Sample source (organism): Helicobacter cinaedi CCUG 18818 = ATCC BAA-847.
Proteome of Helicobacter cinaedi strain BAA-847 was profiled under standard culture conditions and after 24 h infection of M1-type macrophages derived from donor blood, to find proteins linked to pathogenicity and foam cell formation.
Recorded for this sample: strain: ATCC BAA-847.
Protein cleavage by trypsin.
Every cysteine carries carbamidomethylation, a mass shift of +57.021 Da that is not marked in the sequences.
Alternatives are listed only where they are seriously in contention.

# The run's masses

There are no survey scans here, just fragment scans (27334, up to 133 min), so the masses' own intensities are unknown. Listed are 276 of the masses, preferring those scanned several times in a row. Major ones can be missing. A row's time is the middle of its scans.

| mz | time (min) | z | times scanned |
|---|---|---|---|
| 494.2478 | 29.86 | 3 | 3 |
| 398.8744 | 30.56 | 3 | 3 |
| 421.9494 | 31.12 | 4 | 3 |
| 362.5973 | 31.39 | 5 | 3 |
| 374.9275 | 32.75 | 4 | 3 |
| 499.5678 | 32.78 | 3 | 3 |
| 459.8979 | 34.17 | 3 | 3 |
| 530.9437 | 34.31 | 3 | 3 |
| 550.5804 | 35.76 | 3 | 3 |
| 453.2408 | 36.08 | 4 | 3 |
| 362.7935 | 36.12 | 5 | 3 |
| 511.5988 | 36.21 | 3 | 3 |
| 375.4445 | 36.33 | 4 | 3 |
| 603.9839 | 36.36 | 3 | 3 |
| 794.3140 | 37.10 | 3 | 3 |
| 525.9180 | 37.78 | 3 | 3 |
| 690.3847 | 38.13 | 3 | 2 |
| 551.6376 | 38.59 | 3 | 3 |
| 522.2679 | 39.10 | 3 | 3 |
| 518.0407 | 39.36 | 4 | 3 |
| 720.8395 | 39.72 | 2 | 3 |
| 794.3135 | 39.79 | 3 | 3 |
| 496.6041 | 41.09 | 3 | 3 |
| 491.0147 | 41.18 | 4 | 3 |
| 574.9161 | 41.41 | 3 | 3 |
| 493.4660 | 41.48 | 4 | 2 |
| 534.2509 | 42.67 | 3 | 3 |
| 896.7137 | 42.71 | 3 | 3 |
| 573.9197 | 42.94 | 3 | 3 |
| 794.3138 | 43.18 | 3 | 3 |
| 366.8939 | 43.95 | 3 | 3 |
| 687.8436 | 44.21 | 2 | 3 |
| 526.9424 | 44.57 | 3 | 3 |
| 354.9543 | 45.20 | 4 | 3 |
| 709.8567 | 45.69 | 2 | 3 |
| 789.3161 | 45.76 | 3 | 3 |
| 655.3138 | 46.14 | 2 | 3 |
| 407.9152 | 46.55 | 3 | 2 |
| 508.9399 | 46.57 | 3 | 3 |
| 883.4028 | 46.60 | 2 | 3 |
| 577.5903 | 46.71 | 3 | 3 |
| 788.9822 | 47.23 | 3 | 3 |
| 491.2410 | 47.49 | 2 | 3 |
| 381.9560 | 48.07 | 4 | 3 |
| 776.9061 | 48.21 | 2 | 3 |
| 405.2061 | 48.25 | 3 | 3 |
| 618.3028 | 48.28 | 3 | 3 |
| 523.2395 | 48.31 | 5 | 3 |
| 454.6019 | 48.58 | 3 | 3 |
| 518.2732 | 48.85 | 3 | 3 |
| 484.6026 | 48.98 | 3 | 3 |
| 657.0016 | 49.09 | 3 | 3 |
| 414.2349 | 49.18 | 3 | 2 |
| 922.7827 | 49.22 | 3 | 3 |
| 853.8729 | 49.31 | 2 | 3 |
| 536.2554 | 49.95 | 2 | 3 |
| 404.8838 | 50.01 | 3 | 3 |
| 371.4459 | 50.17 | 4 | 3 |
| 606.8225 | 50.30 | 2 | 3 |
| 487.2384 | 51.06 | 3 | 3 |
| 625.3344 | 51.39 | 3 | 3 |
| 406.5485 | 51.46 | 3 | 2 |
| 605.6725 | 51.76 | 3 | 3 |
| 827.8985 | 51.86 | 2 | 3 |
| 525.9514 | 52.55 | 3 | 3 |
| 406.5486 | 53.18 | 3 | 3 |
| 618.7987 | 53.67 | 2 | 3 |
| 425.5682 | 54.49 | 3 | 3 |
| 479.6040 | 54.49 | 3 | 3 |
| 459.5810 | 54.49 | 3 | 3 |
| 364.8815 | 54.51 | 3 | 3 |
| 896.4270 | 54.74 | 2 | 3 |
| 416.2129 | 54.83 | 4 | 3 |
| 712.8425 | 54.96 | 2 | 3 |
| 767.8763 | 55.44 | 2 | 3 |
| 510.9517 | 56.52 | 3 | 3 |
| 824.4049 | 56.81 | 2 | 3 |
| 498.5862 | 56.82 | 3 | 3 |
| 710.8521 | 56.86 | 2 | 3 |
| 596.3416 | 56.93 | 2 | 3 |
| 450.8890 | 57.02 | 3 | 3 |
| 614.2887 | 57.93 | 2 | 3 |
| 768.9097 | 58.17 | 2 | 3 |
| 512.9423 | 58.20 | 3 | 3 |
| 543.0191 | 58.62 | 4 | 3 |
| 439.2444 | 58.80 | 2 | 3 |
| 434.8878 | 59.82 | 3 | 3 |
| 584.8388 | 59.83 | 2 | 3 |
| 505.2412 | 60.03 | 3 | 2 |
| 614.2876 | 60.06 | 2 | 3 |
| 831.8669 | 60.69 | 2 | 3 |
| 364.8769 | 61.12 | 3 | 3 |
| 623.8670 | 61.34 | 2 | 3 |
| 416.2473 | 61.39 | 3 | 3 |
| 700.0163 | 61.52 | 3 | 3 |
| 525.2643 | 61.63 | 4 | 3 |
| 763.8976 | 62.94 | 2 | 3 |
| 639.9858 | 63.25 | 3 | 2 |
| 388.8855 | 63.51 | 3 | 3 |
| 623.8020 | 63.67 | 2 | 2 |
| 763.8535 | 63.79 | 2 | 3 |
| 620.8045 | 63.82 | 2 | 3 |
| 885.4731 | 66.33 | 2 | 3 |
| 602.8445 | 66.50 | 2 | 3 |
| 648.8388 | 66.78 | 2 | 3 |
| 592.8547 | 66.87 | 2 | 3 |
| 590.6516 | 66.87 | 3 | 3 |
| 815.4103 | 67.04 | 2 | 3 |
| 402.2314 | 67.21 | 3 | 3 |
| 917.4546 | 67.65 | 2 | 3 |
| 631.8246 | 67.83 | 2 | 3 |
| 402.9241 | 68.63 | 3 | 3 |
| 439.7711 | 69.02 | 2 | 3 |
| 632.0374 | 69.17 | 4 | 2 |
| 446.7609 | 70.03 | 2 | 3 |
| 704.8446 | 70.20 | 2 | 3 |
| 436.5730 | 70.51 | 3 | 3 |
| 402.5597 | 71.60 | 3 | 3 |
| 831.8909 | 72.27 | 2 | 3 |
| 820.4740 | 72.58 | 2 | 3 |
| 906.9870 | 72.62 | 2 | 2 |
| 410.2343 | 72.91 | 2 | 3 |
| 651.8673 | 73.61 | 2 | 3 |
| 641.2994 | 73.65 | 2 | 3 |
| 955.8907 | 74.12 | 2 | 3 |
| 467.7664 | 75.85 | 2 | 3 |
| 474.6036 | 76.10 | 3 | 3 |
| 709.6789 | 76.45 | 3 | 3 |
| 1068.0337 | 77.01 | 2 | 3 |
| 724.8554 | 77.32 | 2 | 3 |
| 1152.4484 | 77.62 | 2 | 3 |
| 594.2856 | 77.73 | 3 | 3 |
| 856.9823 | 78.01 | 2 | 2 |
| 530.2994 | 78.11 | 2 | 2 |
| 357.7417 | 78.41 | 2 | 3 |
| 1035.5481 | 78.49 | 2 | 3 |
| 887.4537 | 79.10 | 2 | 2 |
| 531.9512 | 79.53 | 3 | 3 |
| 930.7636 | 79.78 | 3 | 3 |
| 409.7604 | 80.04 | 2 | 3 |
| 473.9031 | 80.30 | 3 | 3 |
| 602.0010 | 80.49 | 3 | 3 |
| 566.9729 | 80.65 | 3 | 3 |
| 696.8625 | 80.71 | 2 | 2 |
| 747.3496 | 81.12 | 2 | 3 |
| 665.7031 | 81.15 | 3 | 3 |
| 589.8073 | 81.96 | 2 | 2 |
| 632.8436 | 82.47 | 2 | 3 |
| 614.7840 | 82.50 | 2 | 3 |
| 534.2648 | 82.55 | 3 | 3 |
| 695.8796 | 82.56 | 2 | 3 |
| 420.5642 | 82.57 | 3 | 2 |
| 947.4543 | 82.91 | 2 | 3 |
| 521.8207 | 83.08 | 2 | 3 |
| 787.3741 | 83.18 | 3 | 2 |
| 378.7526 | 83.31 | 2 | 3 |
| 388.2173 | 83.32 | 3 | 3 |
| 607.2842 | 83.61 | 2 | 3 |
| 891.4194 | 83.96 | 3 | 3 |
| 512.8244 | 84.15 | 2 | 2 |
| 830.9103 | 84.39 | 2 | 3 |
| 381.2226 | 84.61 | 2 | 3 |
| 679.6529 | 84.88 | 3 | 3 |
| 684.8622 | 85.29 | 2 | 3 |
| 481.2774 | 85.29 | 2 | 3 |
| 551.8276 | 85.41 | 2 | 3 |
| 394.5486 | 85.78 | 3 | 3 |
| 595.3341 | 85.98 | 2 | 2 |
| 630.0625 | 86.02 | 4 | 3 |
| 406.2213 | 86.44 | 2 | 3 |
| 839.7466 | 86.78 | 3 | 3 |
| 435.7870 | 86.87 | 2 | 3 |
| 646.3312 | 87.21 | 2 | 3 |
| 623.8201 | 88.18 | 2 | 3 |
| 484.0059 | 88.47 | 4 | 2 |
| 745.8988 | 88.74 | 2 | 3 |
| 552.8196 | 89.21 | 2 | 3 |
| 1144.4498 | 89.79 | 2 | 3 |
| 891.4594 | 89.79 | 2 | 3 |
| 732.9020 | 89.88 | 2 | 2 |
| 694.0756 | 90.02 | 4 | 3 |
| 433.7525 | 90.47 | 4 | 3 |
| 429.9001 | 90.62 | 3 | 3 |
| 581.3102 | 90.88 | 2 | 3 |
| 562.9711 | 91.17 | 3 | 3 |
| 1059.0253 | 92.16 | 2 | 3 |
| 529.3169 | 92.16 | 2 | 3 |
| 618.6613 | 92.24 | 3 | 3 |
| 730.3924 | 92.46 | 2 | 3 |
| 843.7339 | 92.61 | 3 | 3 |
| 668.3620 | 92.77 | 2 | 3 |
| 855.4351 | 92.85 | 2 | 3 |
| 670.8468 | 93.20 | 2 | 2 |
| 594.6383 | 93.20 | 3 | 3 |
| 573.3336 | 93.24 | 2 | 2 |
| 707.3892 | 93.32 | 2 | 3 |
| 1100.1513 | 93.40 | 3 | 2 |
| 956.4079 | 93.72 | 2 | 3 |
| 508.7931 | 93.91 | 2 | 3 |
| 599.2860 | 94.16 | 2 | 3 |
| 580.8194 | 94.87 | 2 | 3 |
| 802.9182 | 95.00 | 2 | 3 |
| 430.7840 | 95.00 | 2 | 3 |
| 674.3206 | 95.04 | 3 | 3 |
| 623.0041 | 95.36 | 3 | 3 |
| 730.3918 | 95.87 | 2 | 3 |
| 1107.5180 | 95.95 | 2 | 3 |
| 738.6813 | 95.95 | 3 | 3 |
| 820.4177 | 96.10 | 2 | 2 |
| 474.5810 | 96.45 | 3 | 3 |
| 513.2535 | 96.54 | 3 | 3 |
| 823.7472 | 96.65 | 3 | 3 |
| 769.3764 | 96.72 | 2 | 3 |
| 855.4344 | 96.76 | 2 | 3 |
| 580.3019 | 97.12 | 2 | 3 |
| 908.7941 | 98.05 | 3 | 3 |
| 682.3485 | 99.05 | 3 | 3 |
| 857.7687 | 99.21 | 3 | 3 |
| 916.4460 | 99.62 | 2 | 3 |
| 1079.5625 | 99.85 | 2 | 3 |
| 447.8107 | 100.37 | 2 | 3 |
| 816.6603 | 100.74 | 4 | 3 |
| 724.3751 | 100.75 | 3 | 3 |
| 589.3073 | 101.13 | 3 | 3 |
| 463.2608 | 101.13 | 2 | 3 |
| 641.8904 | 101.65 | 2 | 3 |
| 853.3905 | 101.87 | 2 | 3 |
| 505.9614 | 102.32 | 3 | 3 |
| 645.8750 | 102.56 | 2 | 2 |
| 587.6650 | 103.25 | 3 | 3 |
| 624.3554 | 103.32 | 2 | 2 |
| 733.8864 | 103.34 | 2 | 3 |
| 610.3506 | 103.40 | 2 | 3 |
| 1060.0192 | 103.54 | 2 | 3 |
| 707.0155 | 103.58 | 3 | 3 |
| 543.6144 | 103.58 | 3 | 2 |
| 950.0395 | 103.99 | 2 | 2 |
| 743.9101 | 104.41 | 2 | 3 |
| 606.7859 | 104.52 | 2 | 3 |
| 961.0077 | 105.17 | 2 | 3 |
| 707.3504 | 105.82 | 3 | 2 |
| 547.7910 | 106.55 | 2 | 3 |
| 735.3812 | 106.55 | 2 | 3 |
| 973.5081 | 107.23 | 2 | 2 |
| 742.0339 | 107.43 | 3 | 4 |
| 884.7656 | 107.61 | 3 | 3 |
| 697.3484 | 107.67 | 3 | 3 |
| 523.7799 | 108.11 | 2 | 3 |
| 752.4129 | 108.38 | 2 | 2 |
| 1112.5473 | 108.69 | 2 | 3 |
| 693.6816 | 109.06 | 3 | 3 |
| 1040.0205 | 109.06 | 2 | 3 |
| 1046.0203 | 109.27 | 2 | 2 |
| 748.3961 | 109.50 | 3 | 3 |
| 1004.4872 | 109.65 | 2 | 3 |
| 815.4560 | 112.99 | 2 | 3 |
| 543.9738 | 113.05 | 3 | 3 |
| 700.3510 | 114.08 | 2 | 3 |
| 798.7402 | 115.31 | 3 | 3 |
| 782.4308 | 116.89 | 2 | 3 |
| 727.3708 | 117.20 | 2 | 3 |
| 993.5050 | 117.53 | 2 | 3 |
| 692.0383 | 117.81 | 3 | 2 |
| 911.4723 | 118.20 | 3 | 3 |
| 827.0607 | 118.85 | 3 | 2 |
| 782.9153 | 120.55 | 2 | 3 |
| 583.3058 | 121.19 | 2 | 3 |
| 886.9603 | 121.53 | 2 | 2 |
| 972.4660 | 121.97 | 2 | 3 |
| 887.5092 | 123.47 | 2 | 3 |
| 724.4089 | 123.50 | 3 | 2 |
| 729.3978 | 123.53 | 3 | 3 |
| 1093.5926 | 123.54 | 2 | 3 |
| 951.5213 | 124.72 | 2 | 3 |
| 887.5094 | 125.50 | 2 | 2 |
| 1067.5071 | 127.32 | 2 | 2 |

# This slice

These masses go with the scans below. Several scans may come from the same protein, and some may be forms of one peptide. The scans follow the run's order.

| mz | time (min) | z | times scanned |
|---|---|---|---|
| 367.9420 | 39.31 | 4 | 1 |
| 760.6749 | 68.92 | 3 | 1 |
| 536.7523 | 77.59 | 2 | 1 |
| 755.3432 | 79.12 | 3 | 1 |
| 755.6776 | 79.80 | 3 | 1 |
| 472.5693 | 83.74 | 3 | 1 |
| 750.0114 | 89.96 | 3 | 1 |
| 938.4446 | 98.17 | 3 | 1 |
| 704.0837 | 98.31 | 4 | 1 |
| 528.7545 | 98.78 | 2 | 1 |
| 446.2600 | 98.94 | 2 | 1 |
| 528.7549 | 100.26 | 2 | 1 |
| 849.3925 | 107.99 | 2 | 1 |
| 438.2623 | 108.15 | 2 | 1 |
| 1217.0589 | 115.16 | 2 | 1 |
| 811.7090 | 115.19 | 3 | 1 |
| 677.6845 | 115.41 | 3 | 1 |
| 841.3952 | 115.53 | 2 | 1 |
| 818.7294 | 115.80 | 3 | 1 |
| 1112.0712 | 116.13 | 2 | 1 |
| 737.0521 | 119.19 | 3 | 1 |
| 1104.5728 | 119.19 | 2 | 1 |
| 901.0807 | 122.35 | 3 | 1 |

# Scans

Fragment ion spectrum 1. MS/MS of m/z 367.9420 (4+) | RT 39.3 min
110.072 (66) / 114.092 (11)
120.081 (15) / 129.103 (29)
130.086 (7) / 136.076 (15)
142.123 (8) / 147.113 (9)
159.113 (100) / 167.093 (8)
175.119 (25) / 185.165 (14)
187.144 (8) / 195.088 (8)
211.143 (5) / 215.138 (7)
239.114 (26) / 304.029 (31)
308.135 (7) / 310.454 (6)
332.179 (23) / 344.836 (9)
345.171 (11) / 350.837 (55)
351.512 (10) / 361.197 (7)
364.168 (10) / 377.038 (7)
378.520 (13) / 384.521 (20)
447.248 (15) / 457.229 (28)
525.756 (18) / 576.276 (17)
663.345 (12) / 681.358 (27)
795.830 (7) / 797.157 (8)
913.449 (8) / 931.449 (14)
Possible sequences: no peptide assigned

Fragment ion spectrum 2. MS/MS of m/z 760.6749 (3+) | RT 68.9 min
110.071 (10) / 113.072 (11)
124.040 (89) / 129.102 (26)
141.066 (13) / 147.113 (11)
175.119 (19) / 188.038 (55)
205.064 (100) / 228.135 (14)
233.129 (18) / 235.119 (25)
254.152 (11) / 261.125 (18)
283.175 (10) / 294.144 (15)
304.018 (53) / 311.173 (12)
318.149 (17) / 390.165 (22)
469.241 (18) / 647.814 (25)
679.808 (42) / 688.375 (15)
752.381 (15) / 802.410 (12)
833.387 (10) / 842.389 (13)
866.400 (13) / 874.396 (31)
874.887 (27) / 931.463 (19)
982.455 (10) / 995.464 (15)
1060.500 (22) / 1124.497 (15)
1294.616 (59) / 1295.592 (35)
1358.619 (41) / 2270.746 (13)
Possible sequences:
  GM[+15.9949]LGGTPYEPHEENPM[+15.9949]LGYR, probability 90%
Annotation:
205.06 → b2
1294.62 → y11-CH4SO
679.81 → y11++
1358.62 → y11
874.40 → y14++
647.81 → y11-CH4SO++
390.17 → internal PYE
931.46 → y8-CH4SO
175.12 → y1
469.24 → b6-CH4SO
318.15 → b3
752.38 → y6
995.46 → y8
1124.50 → y9
688.38 → y6-CH4SO
228.14 → internal LGG
141.07 → b2-CH4SO
842.39 → y14-CH4SO++
311.17 → b4-CH4SO
254.15 → b3-CH4SO
110.07 → immonium H

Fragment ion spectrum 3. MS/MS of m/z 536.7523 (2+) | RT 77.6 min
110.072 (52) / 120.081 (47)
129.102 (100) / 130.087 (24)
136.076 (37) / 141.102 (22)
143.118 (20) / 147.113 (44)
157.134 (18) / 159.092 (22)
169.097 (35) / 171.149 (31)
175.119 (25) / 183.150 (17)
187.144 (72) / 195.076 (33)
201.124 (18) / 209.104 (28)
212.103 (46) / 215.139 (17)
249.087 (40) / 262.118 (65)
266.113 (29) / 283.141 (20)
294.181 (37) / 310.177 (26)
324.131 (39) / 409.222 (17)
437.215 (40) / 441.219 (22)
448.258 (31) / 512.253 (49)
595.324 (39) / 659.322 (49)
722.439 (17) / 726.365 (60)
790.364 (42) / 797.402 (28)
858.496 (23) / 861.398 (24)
Possible sequences:
  NPAMFAM[+15.9949]FK, probability 99%
Annotation:
129.10 → y1-H2O
726.37 → y6-CH4SO
659.32 → y5
512.25 → y4
120.08 → immonium F
212.10 → b2
147.11 → y1
790.36 → y6
595.32 → y5-CH4SO
294.18 → y2
195.08 → b2-NH3
448.26 → y4-CH4SO
266.11 → b3-NH3
797.40 → y7-CH4SO
130.09 → y1-NH3
861.40 → y7
441.22 → y3
283.14 → b3

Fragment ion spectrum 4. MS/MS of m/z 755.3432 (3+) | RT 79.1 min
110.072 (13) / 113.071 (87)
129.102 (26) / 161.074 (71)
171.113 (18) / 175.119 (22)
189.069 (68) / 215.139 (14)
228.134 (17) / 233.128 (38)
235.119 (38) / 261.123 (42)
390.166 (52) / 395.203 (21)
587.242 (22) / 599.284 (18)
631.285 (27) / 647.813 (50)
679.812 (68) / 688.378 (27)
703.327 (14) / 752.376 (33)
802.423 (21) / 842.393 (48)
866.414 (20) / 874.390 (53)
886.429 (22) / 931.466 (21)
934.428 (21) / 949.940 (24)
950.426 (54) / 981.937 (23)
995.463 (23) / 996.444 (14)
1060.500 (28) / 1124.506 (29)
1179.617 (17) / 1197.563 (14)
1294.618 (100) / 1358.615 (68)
Compared with scan 2, the neutral mass is about 16.00 Da lighter. The peaks in common include that scan's y1, y6, y8, y9, y11, y11++ and y14++. Shifted by that mass: that scan's b2 to 189.07.
Possible sequences:
  GMLGGTPYEPHEENPM[+15.9949]LGYR, probability 99%
Annotation:
1294.62 → y11-CH4SO
161.07 → a2
189.07 → b2
1358.62 → y11
679.81 → y11++
874.39 → y14++
390.17 → internal PYE
647.81 → y11-CH4SO++
842.39 → y14-CH4SO++
752.38 → y6
1124.51 → y9
1060.50 → y9-CH4SO
631.29 → y10++
688.38 → y6-CH4SO
949.94 → y17-CH4SO++
995.46 → y8
981.94 → y17++
175.12 → y1
395.20 → y3
802.42 → y7-CH4SO
931.47 → y8-CH4SO
866.41 → y7
599.28 → y10-CH4SO++
228.13 → internal LGG
1197.56 → y10-CH4SO
110.07 → immonium H

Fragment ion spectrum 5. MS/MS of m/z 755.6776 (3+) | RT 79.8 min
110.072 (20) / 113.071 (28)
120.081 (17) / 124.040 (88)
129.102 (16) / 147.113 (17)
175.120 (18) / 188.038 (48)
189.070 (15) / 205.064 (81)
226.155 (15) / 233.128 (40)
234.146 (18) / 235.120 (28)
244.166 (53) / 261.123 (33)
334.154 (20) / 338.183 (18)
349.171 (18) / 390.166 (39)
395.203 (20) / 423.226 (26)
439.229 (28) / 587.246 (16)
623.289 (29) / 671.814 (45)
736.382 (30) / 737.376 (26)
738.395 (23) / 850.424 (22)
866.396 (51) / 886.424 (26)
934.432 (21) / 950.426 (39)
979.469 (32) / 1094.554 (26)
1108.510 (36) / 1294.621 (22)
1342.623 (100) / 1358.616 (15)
Possible sequences:
  GM[+15.9949]LGGTPYEPHEENPMLGYR picked at isotope +1, probability 99%
Annotation:
1342.62 → y11
205.06 → b2
866.40 → y14++
671.81 → y11++
390.17 → internal PYE
1108.51 → y9
979.47 → y8
736.38 → y6
623.29 → y10++
850.42 → y7
395.20 → y3
110.07 → immonium H
338.18 → y2
175.12 → y1

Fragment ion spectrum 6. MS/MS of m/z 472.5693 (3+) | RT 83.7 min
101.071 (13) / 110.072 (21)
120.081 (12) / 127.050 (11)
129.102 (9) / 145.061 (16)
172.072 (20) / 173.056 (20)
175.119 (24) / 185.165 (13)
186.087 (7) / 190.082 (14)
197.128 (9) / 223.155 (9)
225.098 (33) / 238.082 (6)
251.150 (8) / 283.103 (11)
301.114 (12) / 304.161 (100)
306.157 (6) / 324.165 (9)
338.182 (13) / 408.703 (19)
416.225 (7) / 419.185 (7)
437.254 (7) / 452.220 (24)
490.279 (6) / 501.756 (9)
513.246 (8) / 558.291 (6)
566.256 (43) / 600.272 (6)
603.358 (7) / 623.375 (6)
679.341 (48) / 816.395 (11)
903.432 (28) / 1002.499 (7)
Possible sequences:
  DGQLVSHIFDER, probability 99%
Annotation:
304.16 → y2
679.34 → y5
566.26 → y4
225.10 → internal SH
903.43 → y7
452.22 → y7++
175.12 → y1
110.07 → immonium H
173.06 → b2
408.70 → y6++
145.06 → a2
101.07 → immonium Q
338.18 → internal SHI
301.11 → b3
120.08 → immonium F
283.10 → b3-H2O
816.40 → y6
324.17 → internal VSH
223.16 → internal HI-CO
501.76 → y8++
513.25 → internal HIFD
251.15 → internal HI
186.09 → internal GQ
419.19 → y3
1002.50 → y8
558.29 → y9++
306.16 → internal VSH-H2O

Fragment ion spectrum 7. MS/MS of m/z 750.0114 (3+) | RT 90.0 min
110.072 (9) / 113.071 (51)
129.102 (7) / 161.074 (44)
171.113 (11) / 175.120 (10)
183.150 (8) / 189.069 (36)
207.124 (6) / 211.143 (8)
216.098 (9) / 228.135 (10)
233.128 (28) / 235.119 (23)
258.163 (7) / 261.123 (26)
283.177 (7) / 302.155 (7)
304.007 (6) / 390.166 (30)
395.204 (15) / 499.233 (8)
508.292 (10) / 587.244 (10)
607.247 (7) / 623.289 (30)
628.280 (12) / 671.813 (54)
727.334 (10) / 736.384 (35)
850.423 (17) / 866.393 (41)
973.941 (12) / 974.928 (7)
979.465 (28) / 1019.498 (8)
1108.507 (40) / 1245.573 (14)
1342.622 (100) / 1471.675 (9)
Against scan 4, the neutral mass is about 16.00 Da lighter. The peaks in common include scan 4's b2, y1 and y3. Moved by the same mass, divided by the ion's charge: scan 4's y6 to 736.38, y7 to 850.42, y8 to 979.47, y9 to 1108.51, y10++ to 623.29.
Possible sequences:
  GMLGGTPYEPHEENPMLGYR, probability 99%
Annotation:
1342.62 → y11
671.81 → y11++
161.07 → a2
866.39 → y14++
1108.51 → y9
189.07 → b2
736.38 → y6
390.17 → internal PYE
623.29 → y10++
233.13 → internal PY-CO
979.47 → y8
261.12 → internal PY
235.12 → internal PH
850.42 → y7
395.20 → y3
1245.57 → y10
973.94 → y17++
171.11 → internal LG
508.29 → y4
727.33 → y12-H2O++
228.14 → internal LGG
175.12 → y1
1471.68 → y12
110.07 → immonium H
216.10 → internal GGT
499.23 → b6-H2O
302.16 → b3
607.25 → internal PHEEN
207.12 → internal PH-CO

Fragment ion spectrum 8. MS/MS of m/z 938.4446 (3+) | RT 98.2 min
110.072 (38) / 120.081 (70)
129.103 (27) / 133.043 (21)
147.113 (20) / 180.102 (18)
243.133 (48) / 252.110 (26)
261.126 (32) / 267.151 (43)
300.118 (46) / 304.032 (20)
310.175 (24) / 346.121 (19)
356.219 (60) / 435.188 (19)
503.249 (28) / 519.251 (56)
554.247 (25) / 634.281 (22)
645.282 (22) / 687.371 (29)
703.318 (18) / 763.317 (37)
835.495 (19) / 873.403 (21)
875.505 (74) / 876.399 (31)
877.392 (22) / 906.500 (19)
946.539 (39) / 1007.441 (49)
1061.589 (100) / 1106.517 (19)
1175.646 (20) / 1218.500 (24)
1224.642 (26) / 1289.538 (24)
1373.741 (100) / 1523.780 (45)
Possible sequences:
  HNKYCGICGQAPSDYPEVTEFLVK picked at isotope +1, probability 90%
Annotation:
1061.59 → y9
120.08 → immonium F
300.12 → internal PSD
1523.78 → y13
946.54 → y8-H2O
110.07 → immonium H
129.10 → y1-H2O
252.11 → b2
1224.64 → y10
1289.54 → b11
1218.50 → b10
645.28 → b11++
873.40 → b7
133.04 → immonium C(cam)
147.11 → y1
346.12 → internal CGQ
835.50 → y7

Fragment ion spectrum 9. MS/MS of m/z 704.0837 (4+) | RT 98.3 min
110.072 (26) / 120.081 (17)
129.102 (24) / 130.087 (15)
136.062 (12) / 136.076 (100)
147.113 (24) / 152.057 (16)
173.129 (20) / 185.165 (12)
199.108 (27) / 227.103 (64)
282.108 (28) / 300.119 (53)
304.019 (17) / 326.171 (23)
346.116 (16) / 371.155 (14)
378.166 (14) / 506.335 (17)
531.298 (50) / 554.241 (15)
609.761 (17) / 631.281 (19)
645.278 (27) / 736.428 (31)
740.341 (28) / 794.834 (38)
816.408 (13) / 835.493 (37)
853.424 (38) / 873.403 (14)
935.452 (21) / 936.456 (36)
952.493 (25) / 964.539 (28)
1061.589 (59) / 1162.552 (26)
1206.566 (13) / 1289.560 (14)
Possible sequences:
  HNKYCGICGQAPSDYPEVTEFLVK picked at isotope +1, probability 90%
Annotation:
136.08 → immonium Y
227.10 → internal PE
1061.59 → y9
300.12 → internal PSD
531.30 → y9++
853.42 → y15-NH3++
794.83 → b14++
835.49 → y7
736.43 → y6
282.11 → internal PSD-H2O
964.54 → y8
645.28 → b11++
199.11 → internal PE-CO
110.07 → immonium H
147.11 → y1
129.10 → y1-H2O
326.17 → internal PEV
609.76 → b10++
506.34 → y4
120.08 → immonium F
346.12 → internal CGQ
130.09 → y1-NH3
371.16 → internal APSD
378.17 → internal TEF
1289.56 → b11
873.40 → b7

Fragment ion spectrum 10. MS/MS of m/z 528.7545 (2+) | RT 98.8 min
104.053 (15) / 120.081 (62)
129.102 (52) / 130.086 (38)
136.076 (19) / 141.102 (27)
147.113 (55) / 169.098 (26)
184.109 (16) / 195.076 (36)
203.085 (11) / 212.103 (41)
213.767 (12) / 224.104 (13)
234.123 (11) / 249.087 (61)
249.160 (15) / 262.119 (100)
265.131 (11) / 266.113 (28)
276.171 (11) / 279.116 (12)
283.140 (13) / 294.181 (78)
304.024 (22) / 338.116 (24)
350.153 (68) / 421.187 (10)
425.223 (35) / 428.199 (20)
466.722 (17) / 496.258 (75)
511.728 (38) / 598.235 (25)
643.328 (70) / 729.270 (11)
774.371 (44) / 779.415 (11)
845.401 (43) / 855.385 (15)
Relative to scan 3, this peptide measures about 16.00 Da lighter. The peaks in common include scan 3's b2, b3, y1 and y2. Shifted by that mass: scan 3's y3 to 425.22, y4 to 496.26, y5 to 643.33, y6 to 774.37, y7 to 845.40.
Possible sequences:
  NPAMFAMFK, probability 99%
Annotation:
294.18 → y2
496.26 → y4
643.33 → y5
350.15 → internal AMF
120.08 → immonium F
147.11 → y1
129.10 → y1-H2O
774.37 → y6
845.40 → y7
212.10 → b2
130.09 → y1-NH3
195.08 → b2-NH3
425.22 → y3
266.11 → b3-NH3
141.10 → internal PA-CO
169.10 → internal PA
184.11 → a2
104.05 → immonium M
283.14 → b3
279.12 → internal MF
276.17 → y2-H2O
203.09 → internal AM
265.13 → b3-H2O

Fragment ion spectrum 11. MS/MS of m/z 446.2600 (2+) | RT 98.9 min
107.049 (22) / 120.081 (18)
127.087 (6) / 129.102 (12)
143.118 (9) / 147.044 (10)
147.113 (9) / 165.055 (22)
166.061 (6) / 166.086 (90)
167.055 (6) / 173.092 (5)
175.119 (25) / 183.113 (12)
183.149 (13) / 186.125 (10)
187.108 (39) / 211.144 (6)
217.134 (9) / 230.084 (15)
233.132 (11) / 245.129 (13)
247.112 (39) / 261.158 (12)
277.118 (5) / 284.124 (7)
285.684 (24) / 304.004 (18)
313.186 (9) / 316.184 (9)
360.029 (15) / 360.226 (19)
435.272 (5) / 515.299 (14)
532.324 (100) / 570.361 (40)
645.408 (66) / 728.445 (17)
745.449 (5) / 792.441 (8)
Possible sequences:
  VM[+15.9949]IPFLR, probability 99%
Annotation:
532.32 → y4
645.41 → y5
247.11 → b2
175.12 → y1
120.08 → immonium F
728.45 → y6-CH4SO
515.30 → y4-NH3
183.11 → b2-CH4SO
792.44 → y6
435.27 → y3

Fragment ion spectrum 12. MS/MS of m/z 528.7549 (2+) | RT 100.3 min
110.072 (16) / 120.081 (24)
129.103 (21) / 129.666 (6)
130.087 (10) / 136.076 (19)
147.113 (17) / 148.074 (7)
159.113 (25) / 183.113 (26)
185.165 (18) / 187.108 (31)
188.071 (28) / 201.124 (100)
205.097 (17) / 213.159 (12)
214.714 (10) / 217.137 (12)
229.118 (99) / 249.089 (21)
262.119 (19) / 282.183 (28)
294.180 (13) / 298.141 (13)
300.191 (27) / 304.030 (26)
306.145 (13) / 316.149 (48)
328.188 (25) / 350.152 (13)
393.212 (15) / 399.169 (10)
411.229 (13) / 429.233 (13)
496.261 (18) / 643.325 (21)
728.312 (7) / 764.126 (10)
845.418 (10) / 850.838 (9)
The same precursor as scan 10. Shared peaks include scan 10's y1, y2, y4, y5 and y7.
Possible sequences:
  NPAMFAMFK, probability 90%
Annotation:
120.08 → immonium F
129.10 → y1-H2O
643.33 → y5
496.26 → y4
147.11 → y1
294.18 → y2
130.09 → y1-NH3
845.42 → y7

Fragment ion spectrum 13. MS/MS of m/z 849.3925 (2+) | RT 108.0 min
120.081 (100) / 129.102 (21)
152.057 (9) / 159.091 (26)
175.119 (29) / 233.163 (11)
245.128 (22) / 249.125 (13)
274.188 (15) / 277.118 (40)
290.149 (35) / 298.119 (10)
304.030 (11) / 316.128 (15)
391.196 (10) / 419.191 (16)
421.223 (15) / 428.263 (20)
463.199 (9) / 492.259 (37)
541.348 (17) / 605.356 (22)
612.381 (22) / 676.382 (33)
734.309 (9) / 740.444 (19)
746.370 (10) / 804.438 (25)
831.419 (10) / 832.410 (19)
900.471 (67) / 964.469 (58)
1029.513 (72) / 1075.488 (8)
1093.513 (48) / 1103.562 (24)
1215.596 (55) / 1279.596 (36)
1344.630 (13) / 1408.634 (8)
Possible sequences:
  AAFEWECQALAM[+15.9949]VR, probability 99%
Annotation:
120.08 → immonium F
1029.51 → y9-CH4SO
900.47 → y8-CH4SO
964.47 → y8
1215.60 → y10-CH4SO
1093.51 → y9
277.12 → internal FE
492.26 → y4
1279.60 → y10
290.15 → b3
676.38 → y6
175.12 → y1
159.09 → immonium W
804.44 → y7
612.38 → y6-CH4SO
428.26 → y4-CH4SO
740.44 → y7-CH4SO
541.35 → y5-CH4SO
419.19 → b4
274.19 → y2
421.22 → y3
316.13 → internal EW
249.13 → internal FE-CO
1344.63 → y11-CH4SO
391.20 → a4
298.12 → internal EW-H2O
463.20 → internal FEW
734.31 → b6
1408.63 → y11

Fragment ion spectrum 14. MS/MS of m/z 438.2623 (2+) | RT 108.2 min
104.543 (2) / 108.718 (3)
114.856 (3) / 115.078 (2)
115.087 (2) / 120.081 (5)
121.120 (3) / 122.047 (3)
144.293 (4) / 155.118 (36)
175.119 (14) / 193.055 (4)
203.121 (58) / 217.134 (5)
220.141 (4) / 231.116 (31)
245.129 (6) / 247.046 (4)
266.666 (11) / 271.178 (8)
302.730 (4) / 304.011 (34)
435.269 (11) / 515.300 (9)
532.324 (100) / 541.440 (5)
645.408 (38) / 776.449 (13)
Compared with scan 11, this peptide measures about 16.00 Da lighter. Shared peaks include scan 11's y1, y3, y4 and y5. Shifted by that mass: that scan's b2 to 231.12, y6 to 776.45.
Possible sequences:
  VMIPFLR, probability 99%
Annotation:
532.32 → y4
203.12 → a2
645.41 → y5
231.12 → b2
175.12 → y1
776.45 → y6
266.67 → y4++
435.27 → y3
515.30 → y4-NH3
271.18 → y2-NH3
245.13 → internal PF
217.13 → internal PF-CO
120.08 → immonium F

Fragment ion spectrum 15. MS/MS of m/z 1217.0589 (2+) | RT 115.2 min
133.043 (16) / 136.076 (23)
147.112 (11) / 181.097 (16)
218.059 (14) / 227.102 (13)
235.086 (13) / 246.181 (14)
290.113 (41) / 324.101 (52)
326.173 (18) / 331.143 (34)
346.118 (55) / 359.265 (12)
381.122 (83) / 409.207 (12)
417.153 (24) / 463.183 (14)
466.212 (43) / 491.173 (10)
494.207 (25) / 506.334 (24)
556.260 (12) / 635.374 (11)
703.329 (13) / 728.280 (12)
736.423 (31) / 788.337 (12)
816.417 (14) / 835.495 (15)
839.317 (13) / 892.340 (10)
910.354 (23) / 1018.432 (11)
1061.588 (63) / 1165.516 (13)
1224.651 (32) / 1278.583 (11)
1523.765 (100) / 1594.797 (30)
Possible sequences:
  YCGICGQAPSDYPEVTEFLVK, probability 99%
Annotation:
1523.77 → y13
381.12 → b3
1061.59 → y9
346.12 → internal CGQ
324.10 → b2
466.21 → a4
331.14 → internal CGI
1224.65 → y10
736.42 → y6
1594.80 → y14
494.21 → b4
417.15 → internal CGQA
506.33 → y4
910.35 → b8
136.08 → immonium Y
326.17 → internal PEV
133.04 → immonium C(cam)
835.50 → y7
463.18 → internal PSDY
218.06 → internal CG
246.18 → y2
703.33 → internal PEVTEF
227.10 → internal PE
839.32 → b7
556.26 → internal PEVTE
359.27 → y3
635.37 → y5
147.11 → y1
491.17 → internal CGIC
892.34 → b8-H2O

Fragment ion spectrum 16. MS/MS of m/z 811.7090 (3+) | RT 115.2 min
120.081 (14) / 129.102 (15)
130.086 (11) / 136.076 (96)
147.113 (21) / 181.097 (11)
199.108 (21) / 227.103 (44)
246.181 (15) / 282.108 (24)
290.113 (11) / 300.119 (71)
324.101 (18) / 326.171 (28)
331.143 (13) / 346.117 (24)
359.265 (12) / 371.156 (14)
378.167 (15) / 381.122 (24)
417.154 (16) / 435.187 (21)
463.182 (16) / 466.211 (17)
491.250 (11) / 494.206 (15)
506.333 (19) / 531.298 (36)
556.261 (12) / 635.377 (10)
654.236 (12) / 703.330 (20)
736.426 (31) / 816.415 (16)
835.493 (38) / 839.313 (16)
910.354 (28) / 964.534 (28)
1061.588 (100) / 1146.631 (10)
The same neutral mass as scan 15, in a different charge state and at about the same time. Shared peaks include that scan's y1, y2, y3, y4, y5, y6, y7 and y9.
Possible sequences:
  YCGICGQAPSDYPEVTEFLVK, probability 99%
Annotation:
1061.59 → y9
136.08 → immonium Y
300.12 → internal PSD
227.10 → internal PE
835.49 → y7
531.30 → y9++
736.43 → y6
326.17 → internal PEV
964.53 → y8
910.35 → b8
381.12 → b3
282.11 → internal PSD-H2O
346.12 → internal CGQ
199.11 → internal PE-CO
147.11 → y1
703.33 → internal PEVTEF
506.33 → y4
324.10 → b2
466.21 → a4
417.15 → internal CGQA
839.31 → b7
463.18 → internal PSDY
129.10 → y1-H2O
494.21 → b4
378.17 → internal TEF
246.18 → y2
371.16 → internal APSD
120.08 → immonium F
331.14 → internal CGI
556.26 → internal PEVTE
359.27 → y3
654.24 → b5
491.25 → internal TEFL
130.09 → y1-NH3
635.38 → y5

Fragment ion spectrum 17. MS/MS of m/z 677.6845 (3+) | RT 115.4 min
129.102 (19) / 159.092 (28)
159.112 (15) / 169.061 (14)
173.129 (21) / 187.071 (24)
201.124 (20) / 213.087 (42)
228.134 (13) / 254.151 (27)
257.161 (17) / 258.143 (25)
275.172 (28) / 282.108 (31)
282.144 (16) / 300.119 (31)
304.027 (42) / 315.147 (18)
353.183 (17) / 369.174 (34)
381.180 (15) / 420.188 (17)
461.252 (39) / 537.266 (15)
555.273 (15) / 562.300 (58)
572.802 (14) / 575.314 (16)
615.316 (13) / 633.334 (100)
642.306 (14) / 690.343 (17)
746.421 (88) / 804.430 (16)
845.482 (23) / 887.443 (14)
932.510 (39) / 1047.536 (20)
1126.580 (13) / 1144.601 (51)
Possible sequences:
  EGISSVSLNPDSVIATWQK, probability 99%
Annotation:
633.33 → y5
746.42 → y6
562.30 → y4
1144.60 → y10
213.09 → internal PD
932.51 → y8
461.25 → y3
369.17 → b4-H2O
300.12 → internal PDS
282.11 → internal PDS-H2O
275.17 → y2
159.09 → immonium W
258.14 → y2-NH3
187.07 → b2
845.48 → y7
173.13 → internal IS-CO
1047.54 → y9
201.12 → internal IS
129.10 → y1-H2O
315.15 → internal WQ
257.16 → y2-H2O
282.14 → b3-H2O
555.27 → b6-H2O
887.44 → b9
572.80 → y10++
642.31 → b7-H2O
169.06 → b2-H2O
1126.58 → y10-H2O
228.13 → internal LN
615.32 → y5-H2O

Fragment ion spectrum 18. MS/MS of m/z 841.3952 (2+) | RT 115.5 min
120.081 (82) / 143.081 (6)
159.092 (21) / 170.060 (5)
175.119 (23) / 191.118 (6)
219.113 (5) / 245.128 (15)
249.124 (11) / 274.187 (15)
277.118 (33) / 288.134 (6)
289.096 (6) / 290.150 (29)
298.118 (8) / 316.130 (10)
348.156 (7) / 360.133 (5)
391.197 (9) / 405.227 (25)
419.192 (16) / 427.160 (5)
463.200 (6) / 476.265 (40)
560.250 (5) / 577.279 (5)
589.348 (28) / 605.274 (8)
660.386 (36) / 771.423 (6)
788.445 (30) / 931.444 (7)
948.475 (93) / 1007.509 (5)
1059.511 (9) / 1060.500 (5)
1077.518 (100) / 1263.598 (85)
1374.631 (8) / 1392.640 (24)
Against scan 13, the neutral mass is about 15.99 Da lighter. Shared peaks include that scan's b3, b4, y1 and y2. Shifted by that mass: scan 13's y3 to 405.23, y4 to 476.27, y6 to 660.39, y7 to 788.45, y8 to 948.48.
Possible sequences:
  AAFEWECQALAMVR, probability 99%
Annotation:
1077.52 → y9
948.48 → y8
1263.60 → y10
120.08 → immonium F
476.27 → y4
660.39 → y6
277.12 → internal FE
788.45 → y7
290.15 → b3
589.35 → y5
405.23 → y3
1392.64 → y11
175.12 → y1
159.09 → immonium W
419.19 → b4
274.19 → y2
249.12 → internal FE-CO
316.13 → internal EW
1059.51 → y9-H2O
391.20 → a4
298.12 → internal EW-H2O
605.27 → b5
1374.63 → y11-H2O
931.44 → y8-NH3
348.16 → internal AFE
288.13 → internal EW-CO
143.08 → b2
771.42 → y7-NH3
463.20 → internal FEW
191.12 → internal AF-CO
289.10 → internal CQ
360.13 → internal CQA
219.11 → internal AF
1060.50 → y9-NH3
577.28 → a5

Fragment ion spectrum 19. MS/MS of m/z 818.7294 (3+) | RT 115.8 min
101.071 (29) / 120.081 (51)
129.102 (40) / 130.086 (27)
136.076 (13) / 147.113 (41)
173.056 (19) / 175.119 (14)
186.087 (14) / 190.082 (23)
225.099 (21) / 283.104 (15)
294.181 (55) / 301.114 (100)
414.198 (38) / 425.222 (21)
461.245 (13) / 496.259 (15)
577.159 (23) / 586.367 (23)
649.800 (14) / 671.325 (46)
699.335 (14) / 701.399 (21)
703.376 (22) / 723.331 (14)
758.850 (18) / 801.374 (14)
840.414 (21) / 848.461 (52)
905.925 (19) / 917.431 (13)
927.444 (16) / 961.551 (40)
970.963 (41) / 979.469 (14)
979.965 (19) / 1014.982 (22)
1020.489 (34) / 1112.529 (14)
Possible sequences:
  DGQLVSHIFDERNPAMFAMFK picked at isotope +1, probability 99%
Annotation:
301.11 → b3
294.18 → y2
120.08 → immonium F
671.33 → y11++
970.96 → y16++
147.11 → y1
129.10 → y1-H2O
414.20 → b4
1020.49 → y17++
101.07 → immonium Q
130.09 → y1-NH3
1014.98 → b18++
840.41 → b15++
425.22 → y3
225.10 → internal SH
905.93 → b16++
979.97 → b17++ 13C
173.06 → b2
927.44 → y15++
496.26 → y4
283.10 → b3-H2O
186.09 → internal GQ
979.47 → b17++
1112.53 → b10

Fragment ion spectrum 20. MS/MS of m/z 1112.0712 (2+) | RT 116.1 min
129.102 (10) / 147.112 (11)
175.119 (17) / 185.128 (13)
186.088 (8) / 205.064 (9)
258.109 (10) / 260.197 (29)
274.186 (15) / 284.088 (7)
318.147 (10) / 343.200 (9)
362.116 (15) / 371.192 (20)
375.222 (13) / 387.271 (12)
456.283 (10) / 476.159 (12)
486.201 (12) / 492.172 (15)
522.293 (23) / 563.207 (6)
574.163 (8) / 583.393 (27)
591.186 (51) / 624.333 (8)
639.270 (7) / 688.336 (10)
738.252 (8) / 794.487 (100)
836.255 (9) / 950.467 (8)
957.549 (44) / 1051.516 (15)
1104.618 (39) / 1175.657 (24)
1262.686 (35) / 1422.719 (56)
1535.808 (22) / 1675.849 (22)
Possible sequences:
  IAEGIGM[+15.9949]ICSAFYPNPVIVR, probability 99%
Annotation:
794.49 → y7
1422.72 → y12
957.55 → y8
1104.62 → y9
1262.69 → y11
583.39 → y5
1175.66 → y10
1535.81 → y13
371.19 → b4
175.12 → y1
274.19 → y2
185.13 → b2
387.27 → y3
688.34 → b7
318.15 → internal IGM[+15.9949]
258.11 → internal AEG
343.20 → a4
205.06 → internal GM[+15.9949]
624.33 → b7-CH4SO

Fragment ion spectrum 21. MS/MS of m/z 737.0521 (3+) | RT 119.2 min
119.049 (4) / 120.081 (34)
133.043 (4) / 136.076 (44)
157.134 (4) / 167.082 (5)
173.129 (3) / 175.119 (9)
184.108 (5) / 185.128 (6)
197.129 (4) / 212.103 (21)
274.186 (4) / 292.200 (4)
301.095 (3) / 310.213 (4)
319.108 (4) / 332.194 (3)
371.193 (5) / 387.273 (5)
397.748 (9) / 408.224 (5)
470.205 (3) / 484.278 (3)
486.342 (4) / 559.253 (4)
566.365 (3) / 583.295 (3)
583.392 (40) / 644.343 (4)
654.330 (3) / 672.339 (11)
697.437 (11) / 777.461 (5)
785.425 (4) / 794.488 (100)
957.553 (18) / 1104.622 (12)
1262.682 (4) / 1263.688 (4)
Possible sequences:
  IAEGIGMICSAFYPNPVIVR picked at isotope +2, probability 99%
Annotation:
794.49 → y7
136.08 → immonium Y
583.39 → y5
120.08 → immonium F
212.10 → internal PN
957.55 → y8
1104.62 → y9
672.34 → b7
697.44 → y6
175.12 → y1
397.75 → y7++
185.13 → b2
371.19 → b4
184.11 → internal PN-CO
387.27 → y3
777.46 → y7-NH3
408.22 → internal PNPV
133.04 → immonium C(cam)
292.20 → y5++
785.43 → b8
274.19 → y2
157.13 → a2
310.21 → internal PVI
644.34 → a7
197.13 → internal PV
1263.69 → y11 13C
1262.68 → y11
319.11 → internal CSA
486.34 → y4
484.28 → b5
301.10 → internal CSA-H2O
654.33 → b7-H2O
566.37 → y5-NH3

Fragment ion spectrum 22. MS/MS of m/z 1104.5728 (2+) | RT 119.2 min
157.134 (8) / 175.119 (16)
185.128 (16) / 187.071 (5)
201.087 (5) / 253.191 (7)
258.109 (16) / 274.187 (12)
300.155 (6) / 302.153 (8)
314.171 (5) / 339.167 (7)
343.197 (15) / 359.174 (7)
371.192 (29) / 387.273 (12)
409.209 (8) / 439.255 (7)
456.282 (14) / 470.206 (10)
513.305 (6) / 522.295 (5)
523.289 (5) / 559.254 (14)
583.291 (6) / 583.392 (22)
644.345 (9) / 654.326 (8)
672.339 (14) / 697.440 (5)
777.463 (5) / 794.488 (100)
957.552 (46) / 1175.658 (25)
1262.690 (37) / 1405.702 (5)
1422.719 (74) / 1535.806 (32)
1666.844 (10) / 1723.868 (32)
Possible sequences:
  IAEGIGMICSAFYPNPVIVR picked at isotope +1, probability 99%
Annotation:
794.49 → y7
1422.72 → y12
957.55 → y8
1262.69 → y11
1535.81 → y13
1723.87 → y15
371.19 → b4
1175.66 → y10
583.39 → y5
185.13 → b2
175.12 → y1
258.11 → internal AEG
343.20 → a4
672.34 → b7
274.19 → y2
387.27 → y3
1666.84 → y14
644.35 → a7
302.15 → internal IGM
654.33 → b7-H2O
157.13 → a2
359.17 → internal GIGM
300.16 → internal EGI
777.46 → y7-NH3
201.09 → internal AE
1405.70 → y12-NH3
187.07 → internal EG
314.17 → b3
523.29 → b6-H2O
697.44 → y6

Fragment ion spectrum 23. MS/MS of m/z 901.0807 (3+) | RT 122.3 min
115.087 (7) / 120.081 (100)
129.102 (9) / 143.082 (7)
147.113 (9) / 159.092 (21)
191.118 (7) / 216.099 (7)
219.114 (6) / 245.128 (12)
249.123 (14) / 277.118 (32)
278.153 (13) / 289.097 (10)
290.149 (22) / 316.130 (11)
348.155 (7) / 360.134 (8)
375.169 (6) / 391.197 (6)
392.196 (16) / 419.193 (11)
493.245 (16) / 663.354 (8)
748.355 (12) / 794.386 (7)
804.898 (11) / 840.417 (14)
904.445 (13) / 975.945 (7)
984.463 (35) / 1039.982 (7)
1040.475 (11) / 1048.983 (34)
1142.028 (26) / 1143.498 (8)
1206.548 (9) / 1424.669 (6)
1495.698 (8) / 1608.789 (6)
Compared with scan 18, the neutral mass is about 1019.44 Da heavier. Recurring here: scan 18's b2, b3 and b4. Shifted by that mass: scan 18's y3 to 1424.67 (y12 here), y4 to 1495.70 (y13 here), y5 to 1608.79 (y14 here).
Possible sequences:
  AAFEWECQALAMVRDEMGLTNMK, probability 99%
Annotation:
120.08 → immonium F
984.46 → y17++
1048.98 → y18++
277.12 → internal FE
1142.03 → y19++
290.15 → b3
159.09 → immonium W
493.25 → y4
392.20 → y3
249.12 → internal FE-CO
840.42 → y15++
278.15 → y2
904.45 → y16++
748.36 → y13++
419.19 → b4
804.90 → y14++
1040.48 → y18-NH3++
316.13 → internal EW
289.10 → internal CQ
147.11 → y1
129.10 → y1-H2O
1495.70 → y13
360.13 → internal CQA
663.35 → y6
348.16 → internal AFE
1039.98 → y18-H2O++
143.08 → b2
216.10 → internal TN
191.12 → internal AF-CO
975.95 → y17-NH3++
115.09 → a2
794.39 → y7
1424.67 → y12
1608.79 → y14
375.17 → y3-NH3
391.20 → a4
219.11 → internal AF

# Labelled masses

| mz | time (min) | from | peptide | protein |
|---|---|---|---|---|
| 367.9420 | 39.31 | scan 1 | unknown | - |
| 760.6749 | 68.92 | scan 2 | GM[+15.9949]LGGTPYEPHEENPM[+15.9949]LGYR | ppsA |
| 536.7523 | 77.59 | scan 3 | NPAMFAM[+15.9949]FK | ppsA |
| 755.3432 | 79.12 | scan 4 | GMLGGTPYEPHEENPM[+15.9949]LGYR | ppsA |
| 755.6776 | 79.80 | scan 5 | GM[+15.9949]LGGTPYEPHEENPMLGYR picked at isotope +1 | ppsA |
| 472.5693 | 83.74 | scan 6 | DGQLVSHIFDER | ppsA |
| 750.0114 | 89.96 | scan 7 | GMLGGTPYEPHEENPMLGYR | ppsA |
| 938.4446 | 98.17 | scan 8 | HNKYCGICGQAPSDYPEVTEFLVK picked at isotope +1 | ppsA |
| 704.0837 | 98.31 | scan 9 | HNKYCGICGQAPSDYPEVTEFLVK picked at isotope +1 | ppsA |
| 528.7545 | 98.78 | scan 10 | NPAMFAMFK | ppsA |
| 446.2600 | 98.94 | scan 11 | VM[+15.9949]IPFLR | ppsA |
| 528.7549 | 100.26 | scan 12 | NPAMFAMFK | ppsA |
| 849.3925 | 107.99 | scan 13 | AAFEWECQALAM[+15.9949]VR | ppsA |
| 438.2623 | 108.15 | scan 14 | VMIPFLR | ppsA |
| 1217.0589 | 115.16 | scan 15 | YCGICGQAPSDYPEVTEFLVK | ppsA |
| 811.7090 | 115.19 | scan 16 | YCGICGQAPSDYPEVTEFLVK | ppsA |
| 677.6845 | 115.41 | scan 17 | EGISSVSLNPDSVIATWQK | ppsA |
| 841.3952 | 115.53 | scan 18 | AAFEWECQALAMVR | ppsA |
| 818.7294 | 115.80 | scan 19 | DGQLVSHIFDERNPAMFAMFK picked at isotope +1 | ppsA |
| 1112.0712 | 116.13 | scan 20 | IAEGIGM[+15.9949]ICSAFYPNPVIVR | ppsA |
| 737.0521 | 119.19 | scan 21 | IAEGIGMICSAFYPNPVIVR picked at isotope +2 | ppsA |
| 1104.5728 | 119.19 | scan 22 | IAEGIGMICSAFYPNPVIVR picked at isotope +1 | ppsA |
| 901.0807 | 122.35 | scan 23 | AAFEWECQALAMVRDEMGLTNMK | ppsA |

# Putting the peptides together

- Scans 2, 3, 4, 5, 6, 7, 8, 9, 10, 11, 12, 13, 14, 15, 16, 17, 18, 19, 20, 21, 22 and 23: 11 peptides of Phosphoenolpyruvate synthase (ppsA, A0AAI8QG50). These scans cover residues 572-591, 602-621, 633-662, 728-748 and 757-799 of its 809 residues.